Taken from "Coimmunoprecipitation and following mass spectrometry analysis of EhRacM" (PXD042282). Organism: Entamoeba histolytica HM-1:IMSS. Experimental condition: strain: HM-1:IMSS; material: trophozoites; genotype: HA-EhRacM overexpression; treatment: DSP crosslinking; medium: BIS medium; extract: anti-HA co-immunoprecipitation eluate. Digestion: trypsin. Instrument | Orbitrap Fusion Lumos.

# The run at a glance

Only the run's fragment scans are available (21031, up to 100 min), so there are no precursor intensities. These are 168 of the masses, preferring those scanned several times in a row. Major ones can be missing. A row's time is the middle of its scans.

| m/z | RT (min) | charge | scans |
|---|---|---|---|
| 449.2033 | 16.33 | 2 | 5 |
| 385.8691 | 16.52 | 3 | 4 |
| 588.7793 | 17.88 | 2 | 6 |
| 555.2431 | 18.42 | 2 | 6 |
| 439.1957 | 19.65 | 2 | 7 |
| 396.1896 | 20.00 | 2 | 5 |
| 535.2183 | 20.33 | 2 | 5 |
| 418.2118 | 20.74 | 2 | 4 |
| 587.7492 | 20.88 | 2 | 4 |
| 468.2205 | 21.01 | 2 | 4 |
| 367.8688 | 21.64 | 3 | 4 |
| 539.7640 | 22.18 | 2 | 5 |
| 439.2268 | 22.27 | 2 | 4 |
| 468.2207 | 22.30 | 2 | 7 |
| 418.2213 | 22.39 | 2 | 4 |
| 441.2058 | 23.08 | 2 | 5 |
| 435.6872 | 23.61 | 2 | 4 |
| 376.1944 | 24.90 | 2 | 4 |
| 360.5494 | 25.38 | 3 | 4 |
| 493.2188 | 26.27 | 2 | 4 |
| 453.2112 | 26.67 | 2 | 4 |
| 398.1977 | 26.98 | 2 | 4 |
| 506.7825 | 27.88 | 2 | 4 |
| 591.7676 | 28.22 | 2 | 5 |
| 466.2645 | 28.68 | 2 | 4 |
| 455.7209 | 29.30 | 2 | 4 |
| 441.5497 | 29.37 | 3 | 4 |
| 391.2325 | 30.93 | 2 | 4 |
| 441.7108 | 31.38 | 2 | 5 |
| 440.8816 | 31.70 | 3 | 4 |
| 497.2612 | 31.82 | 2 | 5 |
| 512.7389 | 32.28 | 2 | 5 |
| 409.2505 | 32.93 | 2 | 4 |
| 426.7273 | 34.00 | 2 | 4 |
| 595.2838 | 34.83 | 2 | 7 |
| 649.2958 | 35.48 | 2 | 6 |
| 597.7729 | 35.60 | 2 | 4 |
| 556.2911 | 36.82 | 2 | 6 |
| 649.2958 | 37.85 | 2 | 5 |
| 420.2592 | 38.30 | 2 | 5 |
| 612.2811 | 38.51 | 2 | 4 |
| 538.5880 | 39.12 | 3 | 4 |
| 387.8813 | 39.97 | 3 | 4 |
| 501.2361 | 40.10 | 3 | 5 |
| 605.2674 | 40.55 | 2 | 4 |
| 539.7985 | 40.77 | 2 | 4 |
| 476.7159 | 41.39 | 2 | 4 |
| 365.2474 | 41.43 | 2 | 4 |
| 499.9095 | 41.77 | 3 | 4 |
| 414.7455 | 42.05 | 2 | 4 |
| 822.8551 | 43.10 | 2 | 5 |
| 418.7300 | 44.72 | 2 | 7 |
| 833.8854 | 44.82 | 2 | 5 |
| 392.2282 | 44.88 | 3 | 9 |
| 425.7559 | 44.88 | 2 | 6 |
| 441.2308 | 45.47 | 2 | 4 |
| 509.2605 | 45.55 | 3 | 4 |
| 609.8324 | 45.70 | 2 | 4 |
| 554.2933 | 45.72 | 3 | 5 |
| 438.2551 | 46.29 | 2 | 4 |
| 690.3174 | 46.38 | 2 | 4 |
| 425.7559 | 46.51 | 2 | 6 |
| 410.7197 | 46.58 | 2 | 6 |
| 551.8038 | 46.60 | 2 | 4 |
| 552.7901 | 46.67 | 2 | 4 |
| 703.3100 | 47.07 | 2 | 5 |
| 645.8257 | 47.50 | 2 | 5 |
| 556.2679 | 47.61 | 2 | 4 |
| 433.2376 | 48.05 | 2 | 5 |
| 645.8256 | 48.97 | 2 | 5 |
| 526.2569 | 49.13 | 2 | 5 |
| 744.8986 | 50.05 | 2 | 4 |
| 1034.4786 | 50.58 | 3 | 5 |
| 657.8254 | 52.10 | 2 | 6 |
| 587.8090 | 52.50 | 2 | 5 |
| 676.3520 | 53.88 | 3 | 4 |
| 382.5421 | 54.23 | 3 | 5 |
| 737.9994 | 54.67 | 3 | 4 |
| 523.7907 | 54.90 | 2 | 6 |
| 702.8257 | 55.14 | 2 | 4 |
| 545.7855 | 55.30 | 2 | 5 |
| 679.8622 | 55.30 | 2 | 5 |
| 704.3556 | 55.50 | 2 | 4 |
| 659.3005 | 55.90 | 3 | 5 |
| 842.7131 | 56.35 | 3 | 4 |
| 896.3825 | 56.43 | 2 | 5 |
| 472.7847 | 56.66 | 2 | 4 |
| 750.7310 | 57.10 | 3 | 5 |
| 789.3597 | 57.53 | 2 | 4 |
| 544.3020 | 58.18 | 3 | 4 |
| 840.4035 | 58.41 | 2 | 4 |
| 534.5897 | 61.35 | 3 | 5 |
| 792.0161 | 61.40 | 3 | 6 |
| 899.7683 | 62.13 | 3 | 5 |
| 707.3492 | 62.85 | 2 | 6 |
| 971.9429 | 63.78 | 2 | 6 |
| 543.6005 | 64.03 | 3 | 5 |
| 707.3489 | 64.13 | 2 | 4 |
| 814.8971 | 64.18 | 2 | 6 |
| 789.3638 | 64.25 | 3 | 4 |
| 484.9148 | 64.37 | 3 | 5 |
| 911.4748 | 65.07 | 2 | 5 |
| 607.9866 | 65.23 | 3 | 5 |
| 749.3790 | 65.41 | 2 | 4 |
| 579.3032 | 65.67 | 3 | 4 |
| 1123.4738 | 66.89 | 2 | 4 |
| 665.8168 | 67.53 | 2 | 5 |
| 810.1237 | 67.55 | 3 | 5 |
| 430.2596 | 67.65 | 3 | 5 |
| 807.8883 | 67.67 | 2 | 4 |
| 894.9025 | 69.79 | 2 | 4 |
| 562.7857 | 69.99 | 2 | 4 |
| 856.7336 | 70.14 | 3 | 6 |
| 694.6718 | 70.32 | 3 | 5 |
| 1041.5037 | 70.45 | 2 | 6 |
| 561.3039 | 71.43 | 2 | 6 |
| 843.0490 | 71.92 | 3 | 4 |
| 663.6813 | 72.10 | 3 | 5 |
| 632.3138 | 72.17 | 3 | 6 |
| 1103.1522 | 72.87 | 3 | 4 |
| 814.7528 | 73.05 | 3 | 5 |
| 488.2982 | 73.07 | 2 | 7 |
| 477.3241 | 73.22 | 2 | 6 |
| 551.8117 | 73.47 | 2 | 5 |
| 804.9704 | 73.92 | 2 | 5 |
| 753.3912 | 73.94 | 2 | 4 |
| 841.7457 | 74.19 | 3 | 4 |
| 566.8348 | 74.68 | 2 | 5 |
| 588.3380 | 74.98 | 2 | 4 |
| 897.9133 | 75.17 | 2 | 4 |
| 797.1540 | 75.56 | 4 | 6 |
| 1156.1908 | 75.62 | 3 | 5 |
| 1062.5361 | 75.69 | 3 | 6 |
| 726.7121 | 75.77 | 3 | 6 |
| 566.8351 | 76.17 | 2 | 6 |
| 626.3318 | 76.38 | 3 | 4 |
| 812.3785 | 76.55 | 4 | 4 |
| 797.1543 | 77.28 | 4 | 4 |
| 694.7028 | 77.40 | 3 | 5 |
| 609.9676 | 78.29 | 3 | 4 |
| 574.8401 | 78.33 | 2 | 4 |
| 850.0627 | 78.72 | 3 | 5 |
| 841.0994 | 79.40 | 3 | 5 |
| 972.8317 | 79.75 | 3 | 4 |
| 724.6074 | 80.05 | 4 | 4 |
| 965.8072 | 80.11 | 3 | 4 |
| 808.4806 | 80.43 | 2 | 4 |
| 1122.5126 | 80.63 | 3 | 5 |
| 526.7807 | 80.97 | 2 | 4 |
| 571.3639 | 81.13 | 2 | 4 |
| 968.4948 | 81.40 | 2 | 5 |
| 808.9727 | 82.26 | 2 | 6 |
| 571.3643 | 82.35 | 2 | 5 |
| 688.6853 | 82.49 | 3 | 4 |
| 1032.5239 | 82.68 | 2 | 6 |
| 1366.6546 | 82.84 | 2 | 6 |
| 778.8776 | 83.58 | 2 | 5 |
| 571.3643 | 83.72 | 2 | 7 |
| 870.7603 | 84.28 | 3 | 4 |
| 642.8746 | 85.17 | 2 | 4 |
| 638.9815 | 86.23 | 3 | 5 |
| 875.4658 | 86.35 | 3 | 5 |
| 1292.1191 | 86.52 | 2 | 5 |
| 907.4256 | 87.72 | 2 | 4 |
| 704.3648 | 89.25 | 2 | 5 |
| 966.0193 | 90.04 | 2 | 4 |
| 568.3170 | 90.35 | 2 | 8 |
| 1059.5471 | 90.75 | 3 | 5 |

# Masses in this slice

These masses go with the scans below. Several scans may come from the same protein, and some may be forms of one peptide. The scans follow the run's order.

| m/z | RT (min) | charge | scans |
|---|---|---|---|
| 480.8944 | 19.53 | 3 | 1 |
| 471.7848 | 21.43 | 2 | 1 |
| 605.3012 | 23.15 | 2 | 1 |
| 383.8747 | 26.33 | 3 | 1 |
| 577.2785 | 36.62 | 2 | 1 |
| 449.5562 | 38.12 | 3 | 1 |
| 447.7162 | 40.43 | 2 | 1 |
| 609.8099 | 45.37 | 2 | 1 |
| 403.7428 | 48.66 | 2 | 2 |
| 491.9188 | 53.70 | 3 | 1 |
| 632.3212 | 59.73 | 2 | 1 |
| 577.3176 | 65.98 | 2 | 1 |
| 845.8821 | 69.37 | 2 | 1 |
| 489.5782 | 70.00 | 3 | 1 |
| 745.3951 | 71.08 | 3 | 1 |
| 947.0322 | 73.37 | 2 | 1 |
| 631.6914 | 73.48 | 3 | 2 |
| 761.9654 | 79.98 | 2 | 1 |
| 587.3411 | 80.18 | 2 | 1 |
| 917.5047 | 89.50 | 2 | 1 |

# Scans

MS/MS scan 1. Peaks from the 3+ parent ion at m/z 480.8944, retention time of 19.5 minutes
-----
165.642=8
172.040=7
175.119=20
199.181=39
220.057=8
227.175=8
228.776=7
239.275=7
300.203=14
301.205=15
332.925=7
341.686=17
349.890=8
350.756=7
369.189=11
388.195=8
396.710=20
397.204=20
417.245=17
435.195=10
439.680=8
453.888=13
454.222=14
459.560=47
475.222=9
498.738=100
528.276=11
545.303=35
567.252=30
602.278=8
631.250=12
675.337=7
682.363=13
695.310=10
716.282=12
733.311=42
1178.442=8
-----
Matches:
#1 RPDM(ox)DQHQLER [very strong]
Source protein: Gtpase activating protein, putative (EHI_140140, C4M463)
Ions assigned:
- y1, 175.119
- y5^2, 341.686
- b3, 369.189
- y6-18^2, 396.710
- y6-17^2, 397.204
- y3, 417.245
- b7-18^2, 439.680
- y7-18^2, 454.222
- parent-64^3, 459.560
- parent-17^3, 475.222
- y4-17, 528.276
- y4, 545.303
- b5-64, 567.252
- b5, 631.250
- y5, 682.363
- b6-64, 695.310

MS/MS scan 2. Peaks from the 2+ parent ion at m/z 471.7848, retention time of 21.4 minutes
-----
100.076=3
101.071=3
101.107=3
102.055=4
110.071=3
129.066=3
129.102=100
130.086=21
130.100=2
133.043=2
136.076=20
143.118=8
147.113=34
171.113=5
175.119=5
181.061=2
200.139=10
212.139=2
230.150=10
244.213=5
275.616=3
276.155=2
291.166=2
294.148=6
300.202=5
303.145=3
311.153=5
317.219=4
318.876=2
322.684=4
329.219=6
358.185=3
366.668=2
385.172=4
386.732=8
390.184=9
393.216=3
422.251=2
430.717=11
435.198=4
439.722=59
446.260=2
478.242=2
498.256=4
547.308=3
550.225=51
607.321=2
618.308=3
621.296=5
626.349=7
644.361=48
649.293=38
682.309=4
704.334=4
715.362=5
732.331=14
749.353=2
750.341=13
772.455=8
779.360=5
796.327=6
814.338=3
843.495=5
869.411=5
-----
Matches:
#1 VAKPTEGIK [very strong]
Source protein: 60S ribosomal protein L17, putative (EHI_127330, C4LX05)
Ions assigned:
- imm K, 101.107
- imm E, 102.055
- y1-18, 129.102
- y1-17, 130.086
- a2, 143.118
- y1, 147.113
- b2, 171.113
- y3, 317.219
- y6^2, 322.684
- internal PTEG, 385.172
- y7^2, 386.732
- y8^2, 422.251
- y4, 446.260
- internal PTEGI, 498.256
- y5, 547.308
- b6, 626.349
- y6, 644.361
- y7, 772.455
- y8, 843.495

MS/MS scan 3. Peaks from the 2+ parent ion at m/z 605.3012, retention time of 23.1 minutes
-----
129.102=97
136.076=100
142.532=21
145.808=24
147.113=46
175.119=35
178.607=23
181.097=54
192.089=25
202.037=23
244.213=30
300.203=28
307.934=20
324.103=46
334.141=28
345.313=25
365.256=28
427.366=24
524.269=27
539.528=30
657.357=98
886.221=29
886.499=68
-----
Matches:
#1 YC(cam)TKPENVAK [strong]
Source protein: a variant or close relative of 60S ribosomal protein L17, putative (EHI_127330, C4LX05)
Ions assigned:
- y1-18, 129.102
- imm Y, 136.076
- y1, 147.113
- b2, 324.103
- y6, 657.357
- y8, 886.499

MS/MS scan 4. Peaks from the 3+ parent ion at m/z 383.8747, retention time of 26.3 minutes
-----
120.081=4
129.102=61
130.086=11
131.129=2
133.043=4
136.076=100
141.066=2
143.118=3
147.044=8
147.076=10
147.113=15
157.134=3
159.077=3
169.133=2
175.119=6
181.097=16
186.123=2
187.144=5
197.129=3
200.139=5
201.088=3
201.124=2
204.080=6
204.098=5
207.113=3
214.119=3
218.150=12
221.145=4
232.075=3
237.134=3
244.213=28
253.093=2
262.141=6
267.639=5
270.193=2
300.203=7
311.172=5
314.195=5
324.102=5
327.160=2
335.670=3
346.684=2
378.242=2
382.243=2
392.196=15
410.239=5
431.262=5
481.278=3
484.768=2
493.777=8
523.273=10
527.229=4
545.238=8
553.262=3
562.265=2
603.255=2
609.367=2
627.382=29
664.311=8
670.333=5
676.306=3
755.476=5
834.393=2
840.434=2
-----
Matches:
#1 YC(cam)AKPVNVAK [very strong]
Source protein: 60S ribosomal protein L17, putative (EHI_127330, C4LX05)
Ions assigned:
- y1-18, 129.102
- y1-17, 130.086
- imm C(cam), 133.043
- imm Y, 136.076
- y1, 147.113
- y2-18, 200.139
- y2-17, 201.124
- y2, 218.150
- internal PVN, 311.172
- y6^2, 314.195
- b2, 324.102
- y7^2, 378.242
- internal PVNV, 410.239
- y4, 431.262
- internal PVNVA, 481.278
- y9^2, 493.777
- b5-17, 603.255
- y6, 627.382
- y7, 755.476

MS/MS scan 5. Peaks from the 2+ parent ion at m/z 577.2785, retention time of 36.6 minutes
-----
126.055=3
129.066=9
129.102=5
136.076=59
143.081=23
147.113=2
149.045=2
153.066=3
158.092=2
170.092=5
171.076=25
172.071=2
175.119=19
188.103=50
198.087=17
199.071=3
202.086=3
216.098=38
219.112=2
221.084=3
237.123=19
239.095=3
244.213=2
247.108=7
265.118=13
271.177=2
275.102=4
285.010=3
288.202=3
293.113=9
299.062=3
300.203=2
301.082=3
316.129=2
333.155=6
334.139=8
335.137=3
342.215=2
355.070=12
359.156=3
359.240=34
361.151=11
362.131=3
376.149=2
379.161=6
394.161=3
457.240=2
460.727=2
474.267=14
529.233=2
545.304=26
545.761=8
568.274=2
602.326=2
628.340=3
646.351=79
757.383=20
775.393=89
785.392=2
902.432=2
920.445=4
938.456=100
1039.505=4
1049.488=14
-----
Matches:
#1 NTYETADAIR [very strong]
Source protein: 60S ribosomal protein L17, putative (EHI_127330, C4LX05)
Ions assigned:
- imm Y, 136.076
- y1-17, 158.092
- y1, 175.119
- a2, 188.103
- b2-18, 198.087
- b2-17, 199.071
- b2, 216.098
- internal TY-28, 237.123
- internal TY-18, 247.108
- internal TY, 265.118
- y2-17, 271.177
- internal YE-18, 275.102
- y2, 288.202
- internal YE, 293.113
- y3-17, 342.215
- internal TADA, 359.156
- y3, 359.240
- b3-18, 361.151
- b3-17, 362.131
- internal TYE-18, 376.149
- b3, 379.161
- internal TYE, 394.161
- y4-17, 457.240
- y8-18^2, 460.727
- y4, 474.267
- y5, 545.304
- parent-18^2, 568.274
- y6-18, 628.340
- y6, 646.351
- y7-18, 757.383
- y7, 775.393
- y8-18, 920.445
- y8, 938.456
- y9, 1039.505

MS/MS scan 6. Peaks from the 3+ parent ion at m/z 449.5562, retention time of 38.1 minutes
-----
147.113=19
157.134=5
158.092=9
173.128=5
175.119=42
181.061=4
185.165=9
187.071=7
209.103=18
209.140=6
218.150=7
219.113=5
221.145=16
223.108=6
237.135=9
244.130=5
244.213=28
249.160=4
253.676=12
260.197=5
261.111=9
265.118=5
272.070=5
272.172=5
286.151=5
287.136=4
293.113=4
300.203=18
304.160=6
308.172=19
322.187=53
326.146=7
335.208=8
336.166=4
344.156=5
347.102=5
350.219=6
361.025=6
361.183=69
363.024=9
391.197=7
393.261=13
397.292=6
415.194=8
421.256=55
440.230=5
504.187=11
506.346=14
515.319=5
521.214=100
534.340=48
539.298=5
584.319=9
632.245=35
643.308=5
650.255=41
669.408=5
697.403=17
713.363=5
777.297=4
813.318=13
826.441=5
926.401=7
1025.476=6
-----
Matches:
#1 VAHILYEC(cam)GER [very strong]
Source protein: serine O-acetyltransferase (EHI_021570, A0A8U0WPJ5)
Ions assigned:
- y1-17, 158.092
- y1, 175.119
- internal GE, 187.071
- internal AH, 209.103
- y4^2, 261.111
- internal YE-28, 265.118
- y2-18, 286.151
- y2-17, 287.136
- internal YE, 293.113
- y2, 304.160
- b3, 308.172
- internal AHI, 322.187
- y3-17, 344.156
- internal EC(cam)G, 347.102
- y3, 361.183
- a4, 393.261
- b4, 421.256
- y4-17, 504.187
- a5, 506.346
- y4, 521.214
- b5, 534.340
- y5-18, 632.245
- y5, 650.255
- a6, 669.408
- b6, 697.403
- y6, 813.318
- b7, 826.441
- y7, 926.401

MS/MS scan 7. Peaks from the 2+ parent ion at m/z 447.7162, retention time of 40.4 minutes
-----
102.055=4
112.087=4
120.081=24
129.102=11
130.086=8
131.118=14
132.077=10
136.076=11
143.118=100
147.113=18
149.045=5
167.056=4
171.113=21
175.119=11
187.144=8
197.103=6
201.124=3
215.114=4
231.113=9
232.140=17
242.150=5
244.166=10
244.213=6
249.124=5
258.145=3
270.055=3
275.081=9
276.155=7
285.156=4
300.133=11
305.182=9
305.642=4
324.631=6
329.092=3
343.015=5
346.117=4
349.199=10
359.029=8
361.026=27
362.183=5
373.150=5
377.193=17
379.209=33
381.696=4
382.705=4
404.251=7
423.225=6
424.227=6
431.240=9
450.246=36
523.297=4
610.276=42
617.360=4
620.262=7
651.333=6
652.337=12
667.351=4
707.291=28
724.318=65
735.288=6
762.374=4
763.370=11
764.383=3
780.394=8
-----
Matches:
#1 GLNC(cam)AFGR [very strong]
Source protein: 60S ribosomal protein L17, putative (EHI_127330, C4LX05)
Ions assigned:
- imm R-17, 112.087
- imm F, 120.081
- a2, 143.118
- b2, 171.113
- y1, 175.119
- y2-17, 215.114
- y2, 232.140
- internal NC(cam), 275.081
- b3, 285.156
- y5^2, 305.642
- internal NC(cam)A, 346.117
- y3-17, 362.183
- y3, 379.209
- y4, 450.246
- y5, 610.276
- y6-17, 707.291
- y6, 724.318

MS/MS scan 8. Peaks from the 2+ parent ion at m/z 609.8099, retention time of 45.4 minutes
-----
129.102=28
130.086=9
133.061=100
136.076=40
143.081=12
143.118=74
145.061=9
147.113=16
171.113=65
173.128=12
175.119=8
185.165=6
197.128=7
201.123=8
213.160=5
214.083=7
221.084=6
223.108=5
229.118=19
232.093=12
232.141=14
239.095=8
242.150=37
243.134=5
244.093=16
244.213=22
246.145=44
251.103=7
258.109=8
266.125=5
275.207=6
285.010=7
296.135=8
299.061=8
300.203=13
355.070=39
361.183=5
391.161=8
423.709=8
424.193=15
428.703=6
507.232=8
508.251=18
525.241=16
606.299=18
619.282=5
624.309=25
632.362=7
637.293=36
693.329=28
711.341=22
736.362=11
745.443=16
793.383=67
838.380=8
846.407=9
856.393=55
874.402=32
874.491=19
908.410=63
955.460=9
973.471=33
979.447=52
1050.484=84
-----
Matches:
#1 SAHQTVSYVLN [very strong]
Source protein: a variant or close relative of 60S ribosomal protein L17, putative (EHI_127330, C4LX05)
Ions assigned:
- y1, 133.061
- imm Y, 136.076
- y2-17, 229.118
- y2, 246.145
- b3, 296.135
- b4, 424.193
- b8-18^2, 428.703
- b5-18, 507.232
- b5, 525.241
- b6-18, 606.299
- b6, 624.309
- b7-18, 693.329
- b7, 711.341
- a8, 846.407
- b8-18, 856.393
- b8, 874.402
- b9-18, 955.460
- b9, 973.471
Probably co-isolated: SGSLELDELKK/2 at m/z 609.83, with b2 145.061, y1 147.113, b3 232.093, y2 275.207, y5 632.362, y6 745.443, y7 874.491

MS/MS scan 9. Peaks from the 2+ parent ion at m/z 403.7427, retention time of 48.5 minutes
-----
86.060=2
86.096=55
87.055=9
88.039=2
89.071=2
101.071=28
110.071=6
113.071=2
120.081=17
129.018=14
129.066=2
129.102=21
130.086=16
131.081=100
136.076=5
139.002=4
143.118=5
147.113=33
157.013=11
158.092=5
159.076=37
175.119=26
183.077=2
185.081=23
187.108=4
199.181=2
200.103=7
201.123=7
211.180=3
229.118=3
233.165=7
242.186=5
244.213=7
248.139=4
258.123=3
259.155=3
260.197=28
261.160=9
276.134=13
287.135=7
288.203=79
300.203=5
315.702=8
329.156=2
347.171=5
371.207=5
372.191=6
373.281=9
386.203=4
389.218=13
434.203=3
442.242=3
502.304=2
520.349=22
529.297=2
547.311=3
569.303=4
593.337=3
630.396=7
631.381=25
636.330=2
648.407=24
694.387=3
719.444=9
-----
Matches:
#1 SAQFILK [very strong]
Source protein: 60S ribosomal protein L17, putative (EHI_127330, C4LX05)
Ions assigned:
- imm L/I, 86.096
- imm Q, 101.071
- imm F, 120.081
- y1-18, 129.102
- y1-17, 130.086
- a2, 131.081
- y1, 147.113
- b2, 159.076
- internal AQ, 200.103
- internal FI-28, 233.165
- y2-18, 242.186
- internal QF-28, 248.139
- y2, 260.197
- internal FI, 261.160
- internal QF, 276.134
- b3, 287.135
- internal AQF, 347.171
- y3, 373.281
- internal QFI, 389.218
- b4, 434.203
- internal QFIL, 502.304
- y4, 520.349
- y5-17, 631.381
- y5, 648.407
- y6, 719.444

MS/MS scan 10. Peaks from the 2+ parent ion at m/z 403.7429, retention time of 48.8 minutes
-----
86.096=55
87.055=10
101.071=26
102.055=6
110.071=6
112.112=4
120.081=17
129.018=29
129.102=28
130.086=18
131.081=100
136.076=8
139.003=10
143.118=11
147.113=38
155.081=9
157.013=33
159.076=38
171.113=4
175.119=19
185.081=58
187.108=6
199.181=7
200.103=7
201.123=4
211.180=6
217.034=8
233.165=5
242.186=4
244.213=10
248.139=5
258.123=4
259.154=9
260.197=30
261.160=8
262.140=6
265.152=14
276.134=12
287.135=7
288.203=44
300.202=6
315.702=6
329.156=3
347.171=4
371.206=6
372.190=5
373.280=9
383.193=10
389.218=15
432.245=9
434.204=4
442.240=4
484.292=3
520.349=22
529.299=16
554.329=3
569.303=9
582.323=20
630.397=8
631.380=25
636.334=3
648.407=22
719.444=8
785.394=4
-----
Same precursor as scan 9 and at about the same time. Shared peaks include scan 9's b3, b4, y1, y2, y3, y4, y5 and y6.
Matches:
#1 SAQFILK [very strong]
Source protein: 60S ribosomal protein L17, putative (EHI_127330, C4LX05)
Ions assigned:
- imm L/I, 86.096
- imm Q, 101.071
- imm F, 120.081
- y1-18, 129.102
- y1-17, 130.086
- a2, 131.081
- y1, 147.113
- b2, 159.076
- internal AQ, 200.103
- internal FI-28, 233.165
- y2-18, 242.186
- internal QF-28, 248.139
- y2, 260.197
- internal FI, 261.160
- internal QF, 276.134
- b3, 287.135
- internal AQF, 347.171
- y3, 373.280
- internal QFI, 389.218
- b4, 434.204
- y4, 520.349
- y5-17, 631.380
- y5, 648.407
- y6, 719.444

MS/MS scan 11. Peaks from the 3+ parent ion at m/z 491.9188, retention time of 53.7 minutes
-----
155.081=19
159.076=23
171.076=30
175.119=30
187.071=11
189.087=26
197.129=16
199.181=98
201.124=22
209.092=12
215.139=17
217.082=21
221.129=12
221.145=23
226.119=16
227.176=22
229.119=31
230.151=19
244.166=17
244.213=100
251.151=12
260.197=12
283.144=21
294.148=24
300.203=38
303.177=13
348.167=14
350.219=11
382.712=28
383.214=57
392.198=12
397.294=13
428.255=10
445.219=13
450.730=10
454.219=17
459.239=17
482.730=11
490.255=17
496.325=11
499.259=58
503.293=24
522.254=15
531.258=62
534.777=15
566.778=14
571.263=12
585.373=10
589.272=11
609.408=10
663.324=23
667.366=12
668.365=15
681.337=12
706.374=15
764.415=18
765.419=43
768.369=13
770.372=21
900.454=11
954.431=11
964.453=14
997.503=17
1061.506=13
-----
Matches:
#1 ILDAPGHTDFLM(ox)K [very strong]
Source protein: Elongation factor-1alpha, putative (EHI_044230, C4M785)
Ions assigned:
- a2, 199.181
- internal APG, 226.119
- b2, 227.176
- y2-64, 230.151
- y2, 294.148
- y7-18^2, 445.219
- y8-64^2, 450.730
- y7^2, 454.219
- y8^2, 482.730
- y9-64^2, 499.259
- y9-18^2, 522.254
- y9^2, 531.258
- y10-64^2, 534.777
- y10^2, 566.778
- y6-64, 706.374
- y6, 770.372
- y8-64, 900.454
- y8, 964.453
- y9-64, 997.503
- y9, 1061.506

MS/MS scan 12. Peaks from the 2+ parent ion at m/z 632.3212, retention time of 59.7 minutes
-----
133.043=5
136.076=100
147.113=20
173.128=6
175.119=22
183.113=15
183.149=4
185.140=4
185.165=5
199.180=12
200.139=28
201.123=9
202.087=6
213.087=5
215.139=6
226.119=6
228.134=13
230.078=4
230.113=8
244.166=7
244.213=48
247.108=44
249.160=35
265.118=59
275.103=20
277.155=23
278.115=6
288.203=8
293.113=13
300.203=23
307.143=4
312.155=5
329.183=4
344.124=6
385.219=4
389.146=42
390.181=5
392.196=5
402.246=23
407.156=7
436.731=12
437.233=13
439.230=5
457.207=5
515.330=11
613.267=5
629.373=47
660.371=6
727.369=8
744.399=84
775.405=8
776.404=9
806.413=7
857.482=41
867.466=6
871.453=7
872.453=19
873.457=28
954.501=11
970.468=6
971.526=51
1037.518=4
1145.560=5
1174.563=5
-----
Matches:
#1 EYNLDNINIR [very strong]
Source protein: Elongation factor-1alpha, putative (EHI_044230, C4M785)
Ions assigned:
- imm Y, 136.076
- y1, 175.119
- internal NL-28, 200.139
- internal NL, 228.134
- internal DN, 230.078
- a2, 265.118
- b2-18, 275.103
- internal YN, 278.115
- y2, 288.203
- b2, 293.113
- y3-17, 385.219
- b3-18, 389.146
- y3, 402.246
- b3, 407.156
- internal NLDN, 457.207
- y4, 515.330
- y5, 629.373
- y6-17, 727.369
- y6, 744.399
- y7, 857.482
- y8-17, 954.501
- y8, 971.526

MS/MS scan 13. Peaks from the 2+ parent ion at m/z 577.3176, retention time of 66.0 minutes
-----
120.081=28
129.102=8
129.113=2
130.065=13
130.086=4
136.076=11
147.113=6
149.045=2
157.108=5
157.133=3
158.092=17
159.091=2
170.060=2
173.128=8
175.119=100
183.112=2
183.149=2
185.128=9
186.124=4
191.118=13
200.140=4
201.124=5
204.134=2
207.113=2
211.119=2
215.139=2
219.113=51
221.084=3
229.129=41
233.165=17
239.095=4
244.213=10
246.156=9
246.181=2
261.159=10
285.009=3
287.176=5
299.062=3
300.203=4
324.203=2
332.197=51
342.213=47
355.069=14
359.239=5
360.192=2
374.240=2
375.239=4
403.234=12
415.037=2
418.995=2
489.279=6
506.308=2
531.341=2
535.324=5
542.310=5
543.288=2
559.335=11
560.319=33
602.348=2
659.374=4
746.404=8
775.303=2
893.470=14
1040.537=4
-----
Matches:
#1 IFFSGIQDVK [very strong]
Source protein: Elongation factor-1alpha, putative (EHI_044230, C4M785)
Ions assigned:
- imm F, 120.081
- y1-18, 129.102
- y1-17, 130.086
- y1, 147.113
- a2, 233.165
- y2, 246.181
- b2, 261.159
- y5, 602.348
- y6, 659.374
- y7, 746.404
- y8, 893.470
- y9, 1040.537

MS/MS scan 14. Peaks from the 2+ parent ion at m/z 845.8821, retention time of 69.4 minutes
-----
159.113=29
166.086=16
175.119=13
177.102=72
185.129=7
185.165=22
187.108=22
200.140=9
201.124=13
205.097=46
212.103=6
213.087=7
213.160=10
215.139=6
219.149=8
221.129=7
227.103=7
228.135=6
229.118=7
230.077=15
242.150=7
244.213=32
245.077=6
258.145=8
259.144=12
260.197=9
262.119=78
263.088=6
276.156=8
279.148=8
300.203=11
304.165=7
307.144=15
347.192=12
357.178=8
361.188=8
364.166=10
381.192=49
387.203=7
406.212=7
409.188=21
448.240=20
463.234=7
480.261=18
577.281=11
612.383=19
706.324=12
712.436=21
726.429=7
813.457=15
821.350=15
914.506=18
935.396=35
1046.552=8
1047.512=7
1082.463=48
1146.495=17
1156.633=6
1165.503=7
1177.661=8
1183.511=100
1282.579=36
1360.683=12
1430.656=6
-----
Matches:
#1 GFGFVTFNDEETAEK [very strong]
Source protein: Splicing factor, arginine/serine-rich, putative (EHI_048210, C4M4B2)
Ions assigned:
- a2, 177.102
- internal VT, 201.124
- b2, 205.097
- internal ND, 230.077
- internal DE, 245.077
- y2-18, 258.145
- b3, 262.119
- y2, 276.156
- internal GFV, 304.165
- y3, 347.192
- a4, 381.192
- b4, 409.188
- y4, 448.240
- y5, 577.281
- y6, 706.324
- y7, 821.350
- y8, 935.396
- y9, 1082.463
- y10-18, 1165.503
- y10, 1183.511
- y11, 1282.579

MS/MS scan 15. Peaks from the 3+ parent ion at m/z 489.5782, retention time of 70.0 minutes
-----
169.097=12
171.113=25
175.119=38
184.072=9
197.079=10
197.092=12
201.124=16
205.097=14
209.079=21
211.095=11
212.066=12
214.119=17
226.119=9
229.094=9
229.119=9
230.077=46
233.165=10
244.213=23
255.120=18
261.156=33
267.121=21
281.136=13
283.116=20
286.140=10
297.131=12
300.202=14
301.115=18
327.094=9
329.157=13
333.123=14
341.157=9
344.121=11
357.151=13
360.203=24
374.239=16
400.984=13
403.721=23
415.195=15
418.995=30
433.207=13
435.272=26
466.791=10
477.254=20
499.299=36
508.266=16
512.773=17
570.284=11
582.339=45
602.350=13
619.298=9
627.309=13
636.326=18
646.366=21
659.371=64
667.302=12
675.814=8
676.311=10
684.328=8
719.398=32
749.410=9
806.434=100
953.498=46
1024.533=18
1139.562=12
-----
Matches:
#1 VNNDAFSHFFLR [very strong]
Source protein: Elongation factor-1alpha, putative (EHI_044230, C4M785)
Ions assigned:
- y1, 175.119
- b2-17, 197.092
- b2, 214.119
- internal NDA, 301.115
- internal NND, 344.121
- y5^2, 360.203
- y6^2, 403.721
- y3, 435.272
- y7^2, 477.254
- y8^2, 512.773
- y9^2, 570.284
- y4, 582.339
- y10^2, 627.309
- y11-17^2, 675.814
- y11-17^2 iso1, 676.311
- y11^2, 684.328
- y5, 719.398
- y6, 806.434
- y7, 953.498
- y8, 1024.533
- y9, 1139.562

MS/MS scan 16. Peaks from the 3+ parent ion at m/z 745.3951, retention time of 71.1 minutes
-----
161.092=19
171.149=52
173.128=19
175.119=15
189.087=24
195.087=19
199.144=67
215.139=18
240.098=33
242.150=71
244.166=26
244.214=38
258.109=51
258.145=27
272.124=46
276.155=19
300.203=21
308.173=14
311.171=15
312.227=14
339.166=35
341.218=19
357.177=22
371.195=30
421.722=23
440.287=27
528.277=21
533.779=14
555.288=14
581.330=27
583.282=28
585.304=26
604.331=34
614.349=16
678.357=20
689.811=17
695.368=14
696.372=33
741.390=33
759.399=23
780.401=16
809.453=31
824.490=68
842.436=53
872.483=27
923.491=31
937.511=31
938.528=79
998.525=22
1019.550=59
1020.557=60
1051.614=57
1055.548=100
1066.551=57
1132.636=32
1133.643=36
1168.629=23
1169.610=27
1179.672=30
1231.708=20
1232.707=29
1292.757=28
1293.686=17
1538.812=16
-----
Matches:
#1 STTVGHILQELGGVTHSQIEK [very strong]
Source protein: Elongation factor-1alpha, putative (EHI_044230, C4M785)
Ions assigned:
- a2, 161.092
- b2, 189.087
- y2-18, 258.145
- b3-18, 272.124
- y2, 276.155
- internal GHI, 308.173
- internal ELGG, 357.177
- y6^2, 371.195
- y7^2, 421.722
- y10^2, 528.277
- b10^2, 533.779
- a6, 555.288
- b6, 583.282
- y5, 604.331
- b7-18, 678.357
- b7, 696.372
- y6, 741.390
- b8, 809.453
- y7, 842.436
- b9, 937.511
- y9, 998.525
- y10, 1055.548
- b10, 1066.551
- y11, 1168.629
- b13, 1293.686
- y14, 1538.812
Probably co-isolated: VVLQINPIELQPK/2 at m/z 745.95, with b2 199.144, y2 244.166, b3 312.227, b4 440.287, y5 614.349, y7 824.490, y8 938.528, y9 1051.614, y10 1179.672, y11 1292.757

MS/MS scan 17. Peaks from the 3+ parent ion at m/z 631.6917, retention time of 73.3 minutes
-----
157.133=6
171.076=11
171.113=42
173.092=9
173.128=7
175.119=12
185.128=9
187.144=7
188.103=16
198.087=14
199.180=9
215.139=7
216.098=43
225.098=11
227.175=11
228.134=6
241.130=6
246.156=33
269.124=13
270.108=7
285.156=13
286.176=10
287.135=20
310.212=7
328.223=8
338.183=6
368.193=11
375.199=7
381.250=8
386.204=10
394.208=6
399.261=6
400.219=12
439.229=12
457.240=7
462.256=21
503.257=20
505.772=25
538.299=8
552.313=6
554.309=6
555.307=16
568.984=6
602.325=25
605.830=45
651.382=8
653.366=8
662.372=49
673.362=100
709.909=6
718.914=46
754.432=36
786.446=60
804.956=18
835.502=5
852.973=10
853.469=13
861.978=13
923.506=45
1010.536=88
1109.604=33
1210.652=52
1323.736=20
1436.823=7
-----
Matches:
#1 GLNTALLTVSHIAVQEAR [very strong]
Source protein: 60S ribosomal protein L17, putative (EHI_127330, C4LX05)
Ions assigned:
- internal AL-28, 157.133
- b2, 171.113
- internal TA, 173.092
- y1, 175.119
- internal AL, 185.128
- internal LT-28, 187.144
- y3^2, 188.103
- internal NT-18, 198.087
- internal LL-28, 199.180
- internal LT, 215.139
- internal NT, 216.098
- internal SH, 225.098
- internal LL, 227.175
- internal LN, 228.134
- y2, 246.156
- internal NTA-18, 269.124
- b3, 285.156
- internal TAL, 286.176
- internal NTA, 287.135
- internal LLT-18, 310.212
- internal LLT, 328.223
- internal SHI, 338.183
- b4-18, 368.193
- y3, 375.199
- b4, 386.204
- internal TALL, 399.261
- internal LNTA, 400.219
- b5-18, 439.229
- b5, 457.240
- y8^2, 462.256
- y4, 503.257
- y9^2, 505.772
- b6-18, 552.313
- b11^2, 554.309
- y10^2, 555.307
- y5, 602.325
- y11^2, 605.830
- y12-18^2, 653.366
- y12^2, 662.372
- y6, 673.362
- y13-18^2, 709.909
- y13^2, 718.914
- y14^2, 754.432
- y7, 786.446
- y15^2, 804.956
- y16-18^2, 852.973
- y16-17^2, 853.469
- y16^2, 861.978
- y8, 923.506
- y9, 1010.536
- y10, 1109.604
- y11, 1210.652
- y12, 1323.736
- y13, 1436.823

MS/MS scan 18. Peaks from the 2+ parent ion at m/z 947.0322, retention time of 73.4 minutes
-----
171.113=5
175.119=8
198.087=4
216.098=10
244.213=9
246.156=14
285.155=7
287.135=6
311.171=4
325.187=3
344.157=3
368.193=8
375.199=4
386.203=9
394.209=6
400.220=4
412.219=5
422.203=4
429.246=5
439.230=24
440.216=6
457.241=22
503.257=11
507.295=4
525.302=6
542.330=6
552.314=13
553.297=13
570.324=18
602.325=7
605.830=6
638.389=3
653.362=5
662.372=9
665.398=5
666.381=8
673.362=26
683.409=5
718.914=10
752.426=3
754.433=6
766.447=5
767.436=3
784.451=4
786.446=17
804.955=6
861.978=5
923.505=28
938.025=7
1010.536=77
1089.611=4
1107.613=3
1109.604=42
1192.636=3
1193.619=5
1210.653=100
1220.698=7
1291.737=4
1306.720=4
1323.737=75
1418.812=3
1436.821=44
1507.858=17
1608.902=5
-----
Same neutral mass as scan 17, at another charge and at about the same time. Recurring here: that scan's y11^2, y12, y12^2, y13, y13^2, y14^2, y15^2 and y16^2.
Matches:
#1 GLNTALLTVSHIAVQEAR [very strong]
Source protein: 60S ribosomal protein L17, putative (EHI_127330, C4LX05)
Ions assigned:
- b2, 171.113
- y1, 175.119
- internal NT-18, 198.087
- internal NT, 216.098
- y2, 246.156
- b3, 285.155
- internal NTA, 287.135
- b4-18, 368.193
- y3, 375.199
- b4, 386.203
- internal LNTA, 400.220
- a5, 429.246
- b5-18, 439.230
- b5-17, 440.216
- b5, 457.241
- y4, 503.257
- a6, 542.330
- b6-18, 552.314
- b6-17, 553.297
- b6, 570.324
- y5, 602.325
- y11^2, 605.830
- y12-18^2, 653.362
- y12^2, 662.372
- b7-18, 665.398
- b7-17, 666.381
- y6, 673.362
- b7, 683.409
- y13^2, 718.914
- y14^2, 754.433
- b8-18, 766.447
- b8-17, 767.436
- b8, 784.451
- y7, 786.446
- y15^2, 804.955
- y16^2, 861.978
- y8, 923.505
- parent-18^2, 938.025
- y9, 1010.536
- b11-18, 1089.611
- b11, 1107.613
- y10, 1109.604
- y11-18, 1192.636
- y11-17, 1193.619
- y11, 1210.653
- b12, 1220.698
- b13, 1291.737
- y12-17, 1306.720
- y12, 1323.737
- y13-18, 1418.812
- y13, 1436.821
- y14, 1507.858
- y15, 1608.902

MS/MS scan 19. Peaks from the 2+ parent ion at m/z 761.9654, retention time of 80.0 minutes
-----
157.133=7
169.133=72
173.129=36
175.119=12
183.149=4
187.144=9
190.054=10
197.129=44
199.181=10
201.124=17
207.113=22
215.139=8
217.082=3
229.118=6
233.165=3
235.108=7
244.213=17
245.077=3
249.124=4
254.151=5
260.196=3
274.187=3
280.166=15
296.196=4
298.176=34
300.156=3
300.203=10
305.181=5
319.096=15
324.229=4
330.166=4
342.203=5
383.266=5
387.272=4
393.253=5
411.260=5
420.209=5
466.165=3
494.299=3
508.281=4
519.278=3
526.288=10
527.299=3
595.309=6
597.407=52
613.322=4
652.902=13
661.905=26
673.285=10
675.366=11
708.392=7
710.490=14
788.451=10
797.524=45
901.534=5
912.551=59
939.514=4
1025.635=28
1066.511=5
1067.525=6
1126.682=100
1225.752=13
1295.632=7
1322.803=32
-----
Matches:
#1 TVPVTLDSIPIIVR [very strong]
Source protein: Glucosidase II subunit alpha (EHI_023430, C4LUQ2)
Ions assigned:
- internal VP-28, 169.133
- a2, 173.129
- y1, 175.119
- internal TL-28, 187.144
- internal VP, 197.129
- b2, 201.124
- internal TL, 215.139
- internal LD, 229.118
- y2, 274.187
- b3-18, 280.166
- internal VPV, 296.196
- b3, 298.176
- internal IPI, 324.229
- internal TLD, 330.166
- y3, 387.272
- internal PVTL, 411.260
- internal PVTLD, 526.288
- y5, 597.407
- internal PVTLDS, 613.322
- y12-18^2, 652.902
- y12^2, 661.905
- b7-18, 708.392
- y6, 710.490
- y7, 797.524
- y8, 912.551
- y9, 1025.635
- y10, 1126.682
- y11, 1225.752
- y12, 1322.803

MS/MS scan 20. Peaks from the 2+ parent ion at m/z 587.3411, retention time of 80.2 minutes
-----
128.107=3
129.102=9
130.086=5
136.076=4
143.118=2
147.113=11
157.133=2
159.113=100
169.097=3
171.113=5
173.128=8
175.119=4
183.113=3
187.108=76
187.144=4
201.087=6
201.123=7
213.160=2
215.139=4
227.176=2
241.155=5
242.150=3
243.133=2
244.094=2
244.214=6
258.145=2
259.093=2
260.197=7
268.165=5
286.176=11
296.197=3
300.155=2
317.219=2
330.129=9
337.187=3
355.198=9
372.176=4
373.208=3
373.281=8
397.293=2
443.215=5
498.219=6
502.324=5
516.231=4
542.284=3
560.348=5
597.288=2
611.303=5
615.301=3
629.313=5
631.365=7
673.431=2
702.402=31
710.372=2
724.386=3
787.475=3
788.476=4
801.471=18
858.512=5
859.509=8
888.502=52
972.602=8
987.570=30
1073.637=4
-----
Matches:
#1 SVVSVAEELLK [very strong]
Source protein: Elongation factor-1alpha, putative (EHI_044230, C4M785)
Ions assigned:
- y1-18, 129.102
- y1-17, 130.086
- internal VA-28, 143.118
- y1, 147.113
- a2, 159.113
- b2-18, 169.097
- internal VA, 171.113
- b2, 187.108
- internal AE, 201.087
- internal EL-28, 215.139
- internal LL, 227.176
- internal EL, 243.133
- internal SVA, 258.145
- internal EE, 259.093
- y2, 260.197
- b3-18, 268.165
- b3, 286.176
- internal VAE, 300.155
- internal AEE, 330.129
- b4-18, 355.198
- internal EEL, 372.176
- b4, 373.208
- y3, 373.281
- internal AEEL, 443.215
- y4, 502.324
- y5, 631.365
- y6, 702.402
- y7, 801.471
- y8, 888.502
- y9, 987.570

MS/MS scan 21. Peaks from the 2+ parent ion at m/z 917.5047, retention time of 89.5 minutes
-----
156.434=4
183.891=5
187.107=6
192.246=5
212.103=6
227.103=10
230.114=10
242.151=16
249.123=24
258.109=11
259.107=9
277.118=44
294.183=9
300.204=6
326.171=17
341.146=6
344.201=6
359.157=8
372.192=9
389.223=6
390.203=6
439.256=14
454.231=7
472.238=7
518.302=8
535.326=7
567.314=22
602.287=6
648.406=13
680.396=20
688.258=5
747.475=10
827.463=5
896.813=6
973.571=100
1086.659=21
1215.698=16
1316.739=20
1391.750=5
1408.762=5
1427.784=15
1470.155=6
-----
Matches:
#1 EFIQTEIPEVLQIFK [very strong]
Source protein: Uncharacterized protein (EHI_155510, C4LWA2)
Ions assigned:
- internal QT-18, 212.103
- internal PE, 227.103
- internal QT, 230.114
- internal IQ, 242.151
- a2, 249.123
- b2-18, 259.107
- b2, 277.118
- y2, 294.183
- internal PEV, 326.171
- internal QTE-18, 341.146
- internal QTE, 359.157
- b3-18, 372.192
- b3, 390.203
- internal IPEV, 439.256
- internal IQTE, 472.238
- y4-17, 518.302
- y4, 535.326
- internal PEVLQ, 567.314
- b5-17, 602.287
- y5, 648.406
- internal PEVLQI, 680.396
- y6, 747.475
- y8, 973.571
- y9, 1086.659
- y10, 1215.698
- y11, 1316.739
- y12-17, 1427.784

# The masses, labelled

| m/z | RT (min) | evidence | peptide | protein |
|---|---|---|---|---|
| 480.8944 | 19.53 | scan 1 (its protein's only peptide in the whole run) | RPDM(ox)DQHQLER | Gtpase activating protein, putative (C4M463) (rests on one peptide) |
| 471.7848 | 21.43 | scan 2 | VAKPTEGIK | 60S ribosomal protein L17, putative (C4LX05) |
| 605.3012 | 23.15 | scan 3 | YC(cam)TKPENVAK | a variant or close relative of 60S ribosomal protein L17, putative (C4LX05) |
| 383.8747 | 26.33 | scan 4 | YC(cam)AKPVNVAK | 60S ribosomal protein L17, putative (C4LX05) |
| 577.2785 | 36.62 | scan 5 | NTYETADAIR | 60S ribosomal protein L17, putative (C4LX05) |
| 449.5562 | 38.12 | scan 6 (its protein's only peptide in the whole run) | VAHILYEC(cam)GER | serine O-acetyltransferase (A0A8U0WPJ5) (rests on one peptide) |
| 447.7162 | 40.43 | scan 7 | GLNC(cam)AFGR | 60S ribosomal protein L17, putative (C4LX05) |
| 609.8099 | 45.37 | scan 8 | SAHQTVSYVLN | a variant or close relative of 60S ribosomal protein L17, putative (C4LX05) |
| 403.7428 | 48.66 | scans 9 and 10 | SAQFILK | 60S ribosomal protein L17, putative (C4LX05) |
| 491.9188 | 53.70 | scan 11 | ILDAPGHTDFLM(ox)K | Elongation factor-1alpha, putative (C4M785) |
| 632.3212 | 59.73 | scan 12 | EYNLDNINIR | Elongation factor-1alpha, putative (C4M785) |
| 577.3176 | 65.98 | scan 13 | IFFSGIQDVK | Elongation factor-1alpha, putative (C4M785) |
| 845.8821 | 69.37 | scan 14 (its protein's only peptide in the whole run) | GFGFVTFNDEETAEK | Splicing factor, arginine/serine-rich, putative (C4M4B2) (rests on one peptide) |
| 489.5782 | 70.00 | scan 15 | VNNDAFSHFFLR | Elongation factor-1alpha, putative (C4M785) |
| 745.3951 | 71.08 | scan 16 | STTVGHILQELGGVTHSQIEK | Elongation factor-1alpha, putative (C4M785) |
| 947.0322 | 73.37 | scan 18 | GLNTALLTVSHIAVQEAR | 60S ribosomal protein L17, putative (C4LX05) |
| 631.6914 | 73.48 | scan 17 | GLNTALLTVSHIAVQEAR | 60S ribosomal protein L17, putative (C4LX05) |
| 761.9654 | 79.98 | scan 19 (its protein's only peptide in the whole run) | TVPVTLDSIPIIVR | Glucosidase II subunit alpha (C4LUQ2) (rests on one peptide) |
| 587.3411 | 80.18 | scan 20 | SVVSVAEELLK | Elongation factor-1alpha, putative (C4M785) |
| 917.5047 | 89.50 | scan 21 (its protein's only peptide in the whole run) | EFIQTEIPEVLQIFK | Uncharacterized protein (C4LWA2) (rests on one peptide) |

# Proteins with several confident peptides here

- Scans 2, 3, 4, 5, 7, 8, 9, 10, 17 and 18: 8 peptides of 60S ribosomal protein L17, putative (EHI_127330, C4LX05) or of its close relatives.
- Scans 11, 12, 13, 15, 16 and 20: 6 peptides of Elongation factor-1alpha, putative (EHI_044230, C4M785). These scans cover residues 146-166, 214-226, 290-310, 480-489 and 517-528 of its 544 residues.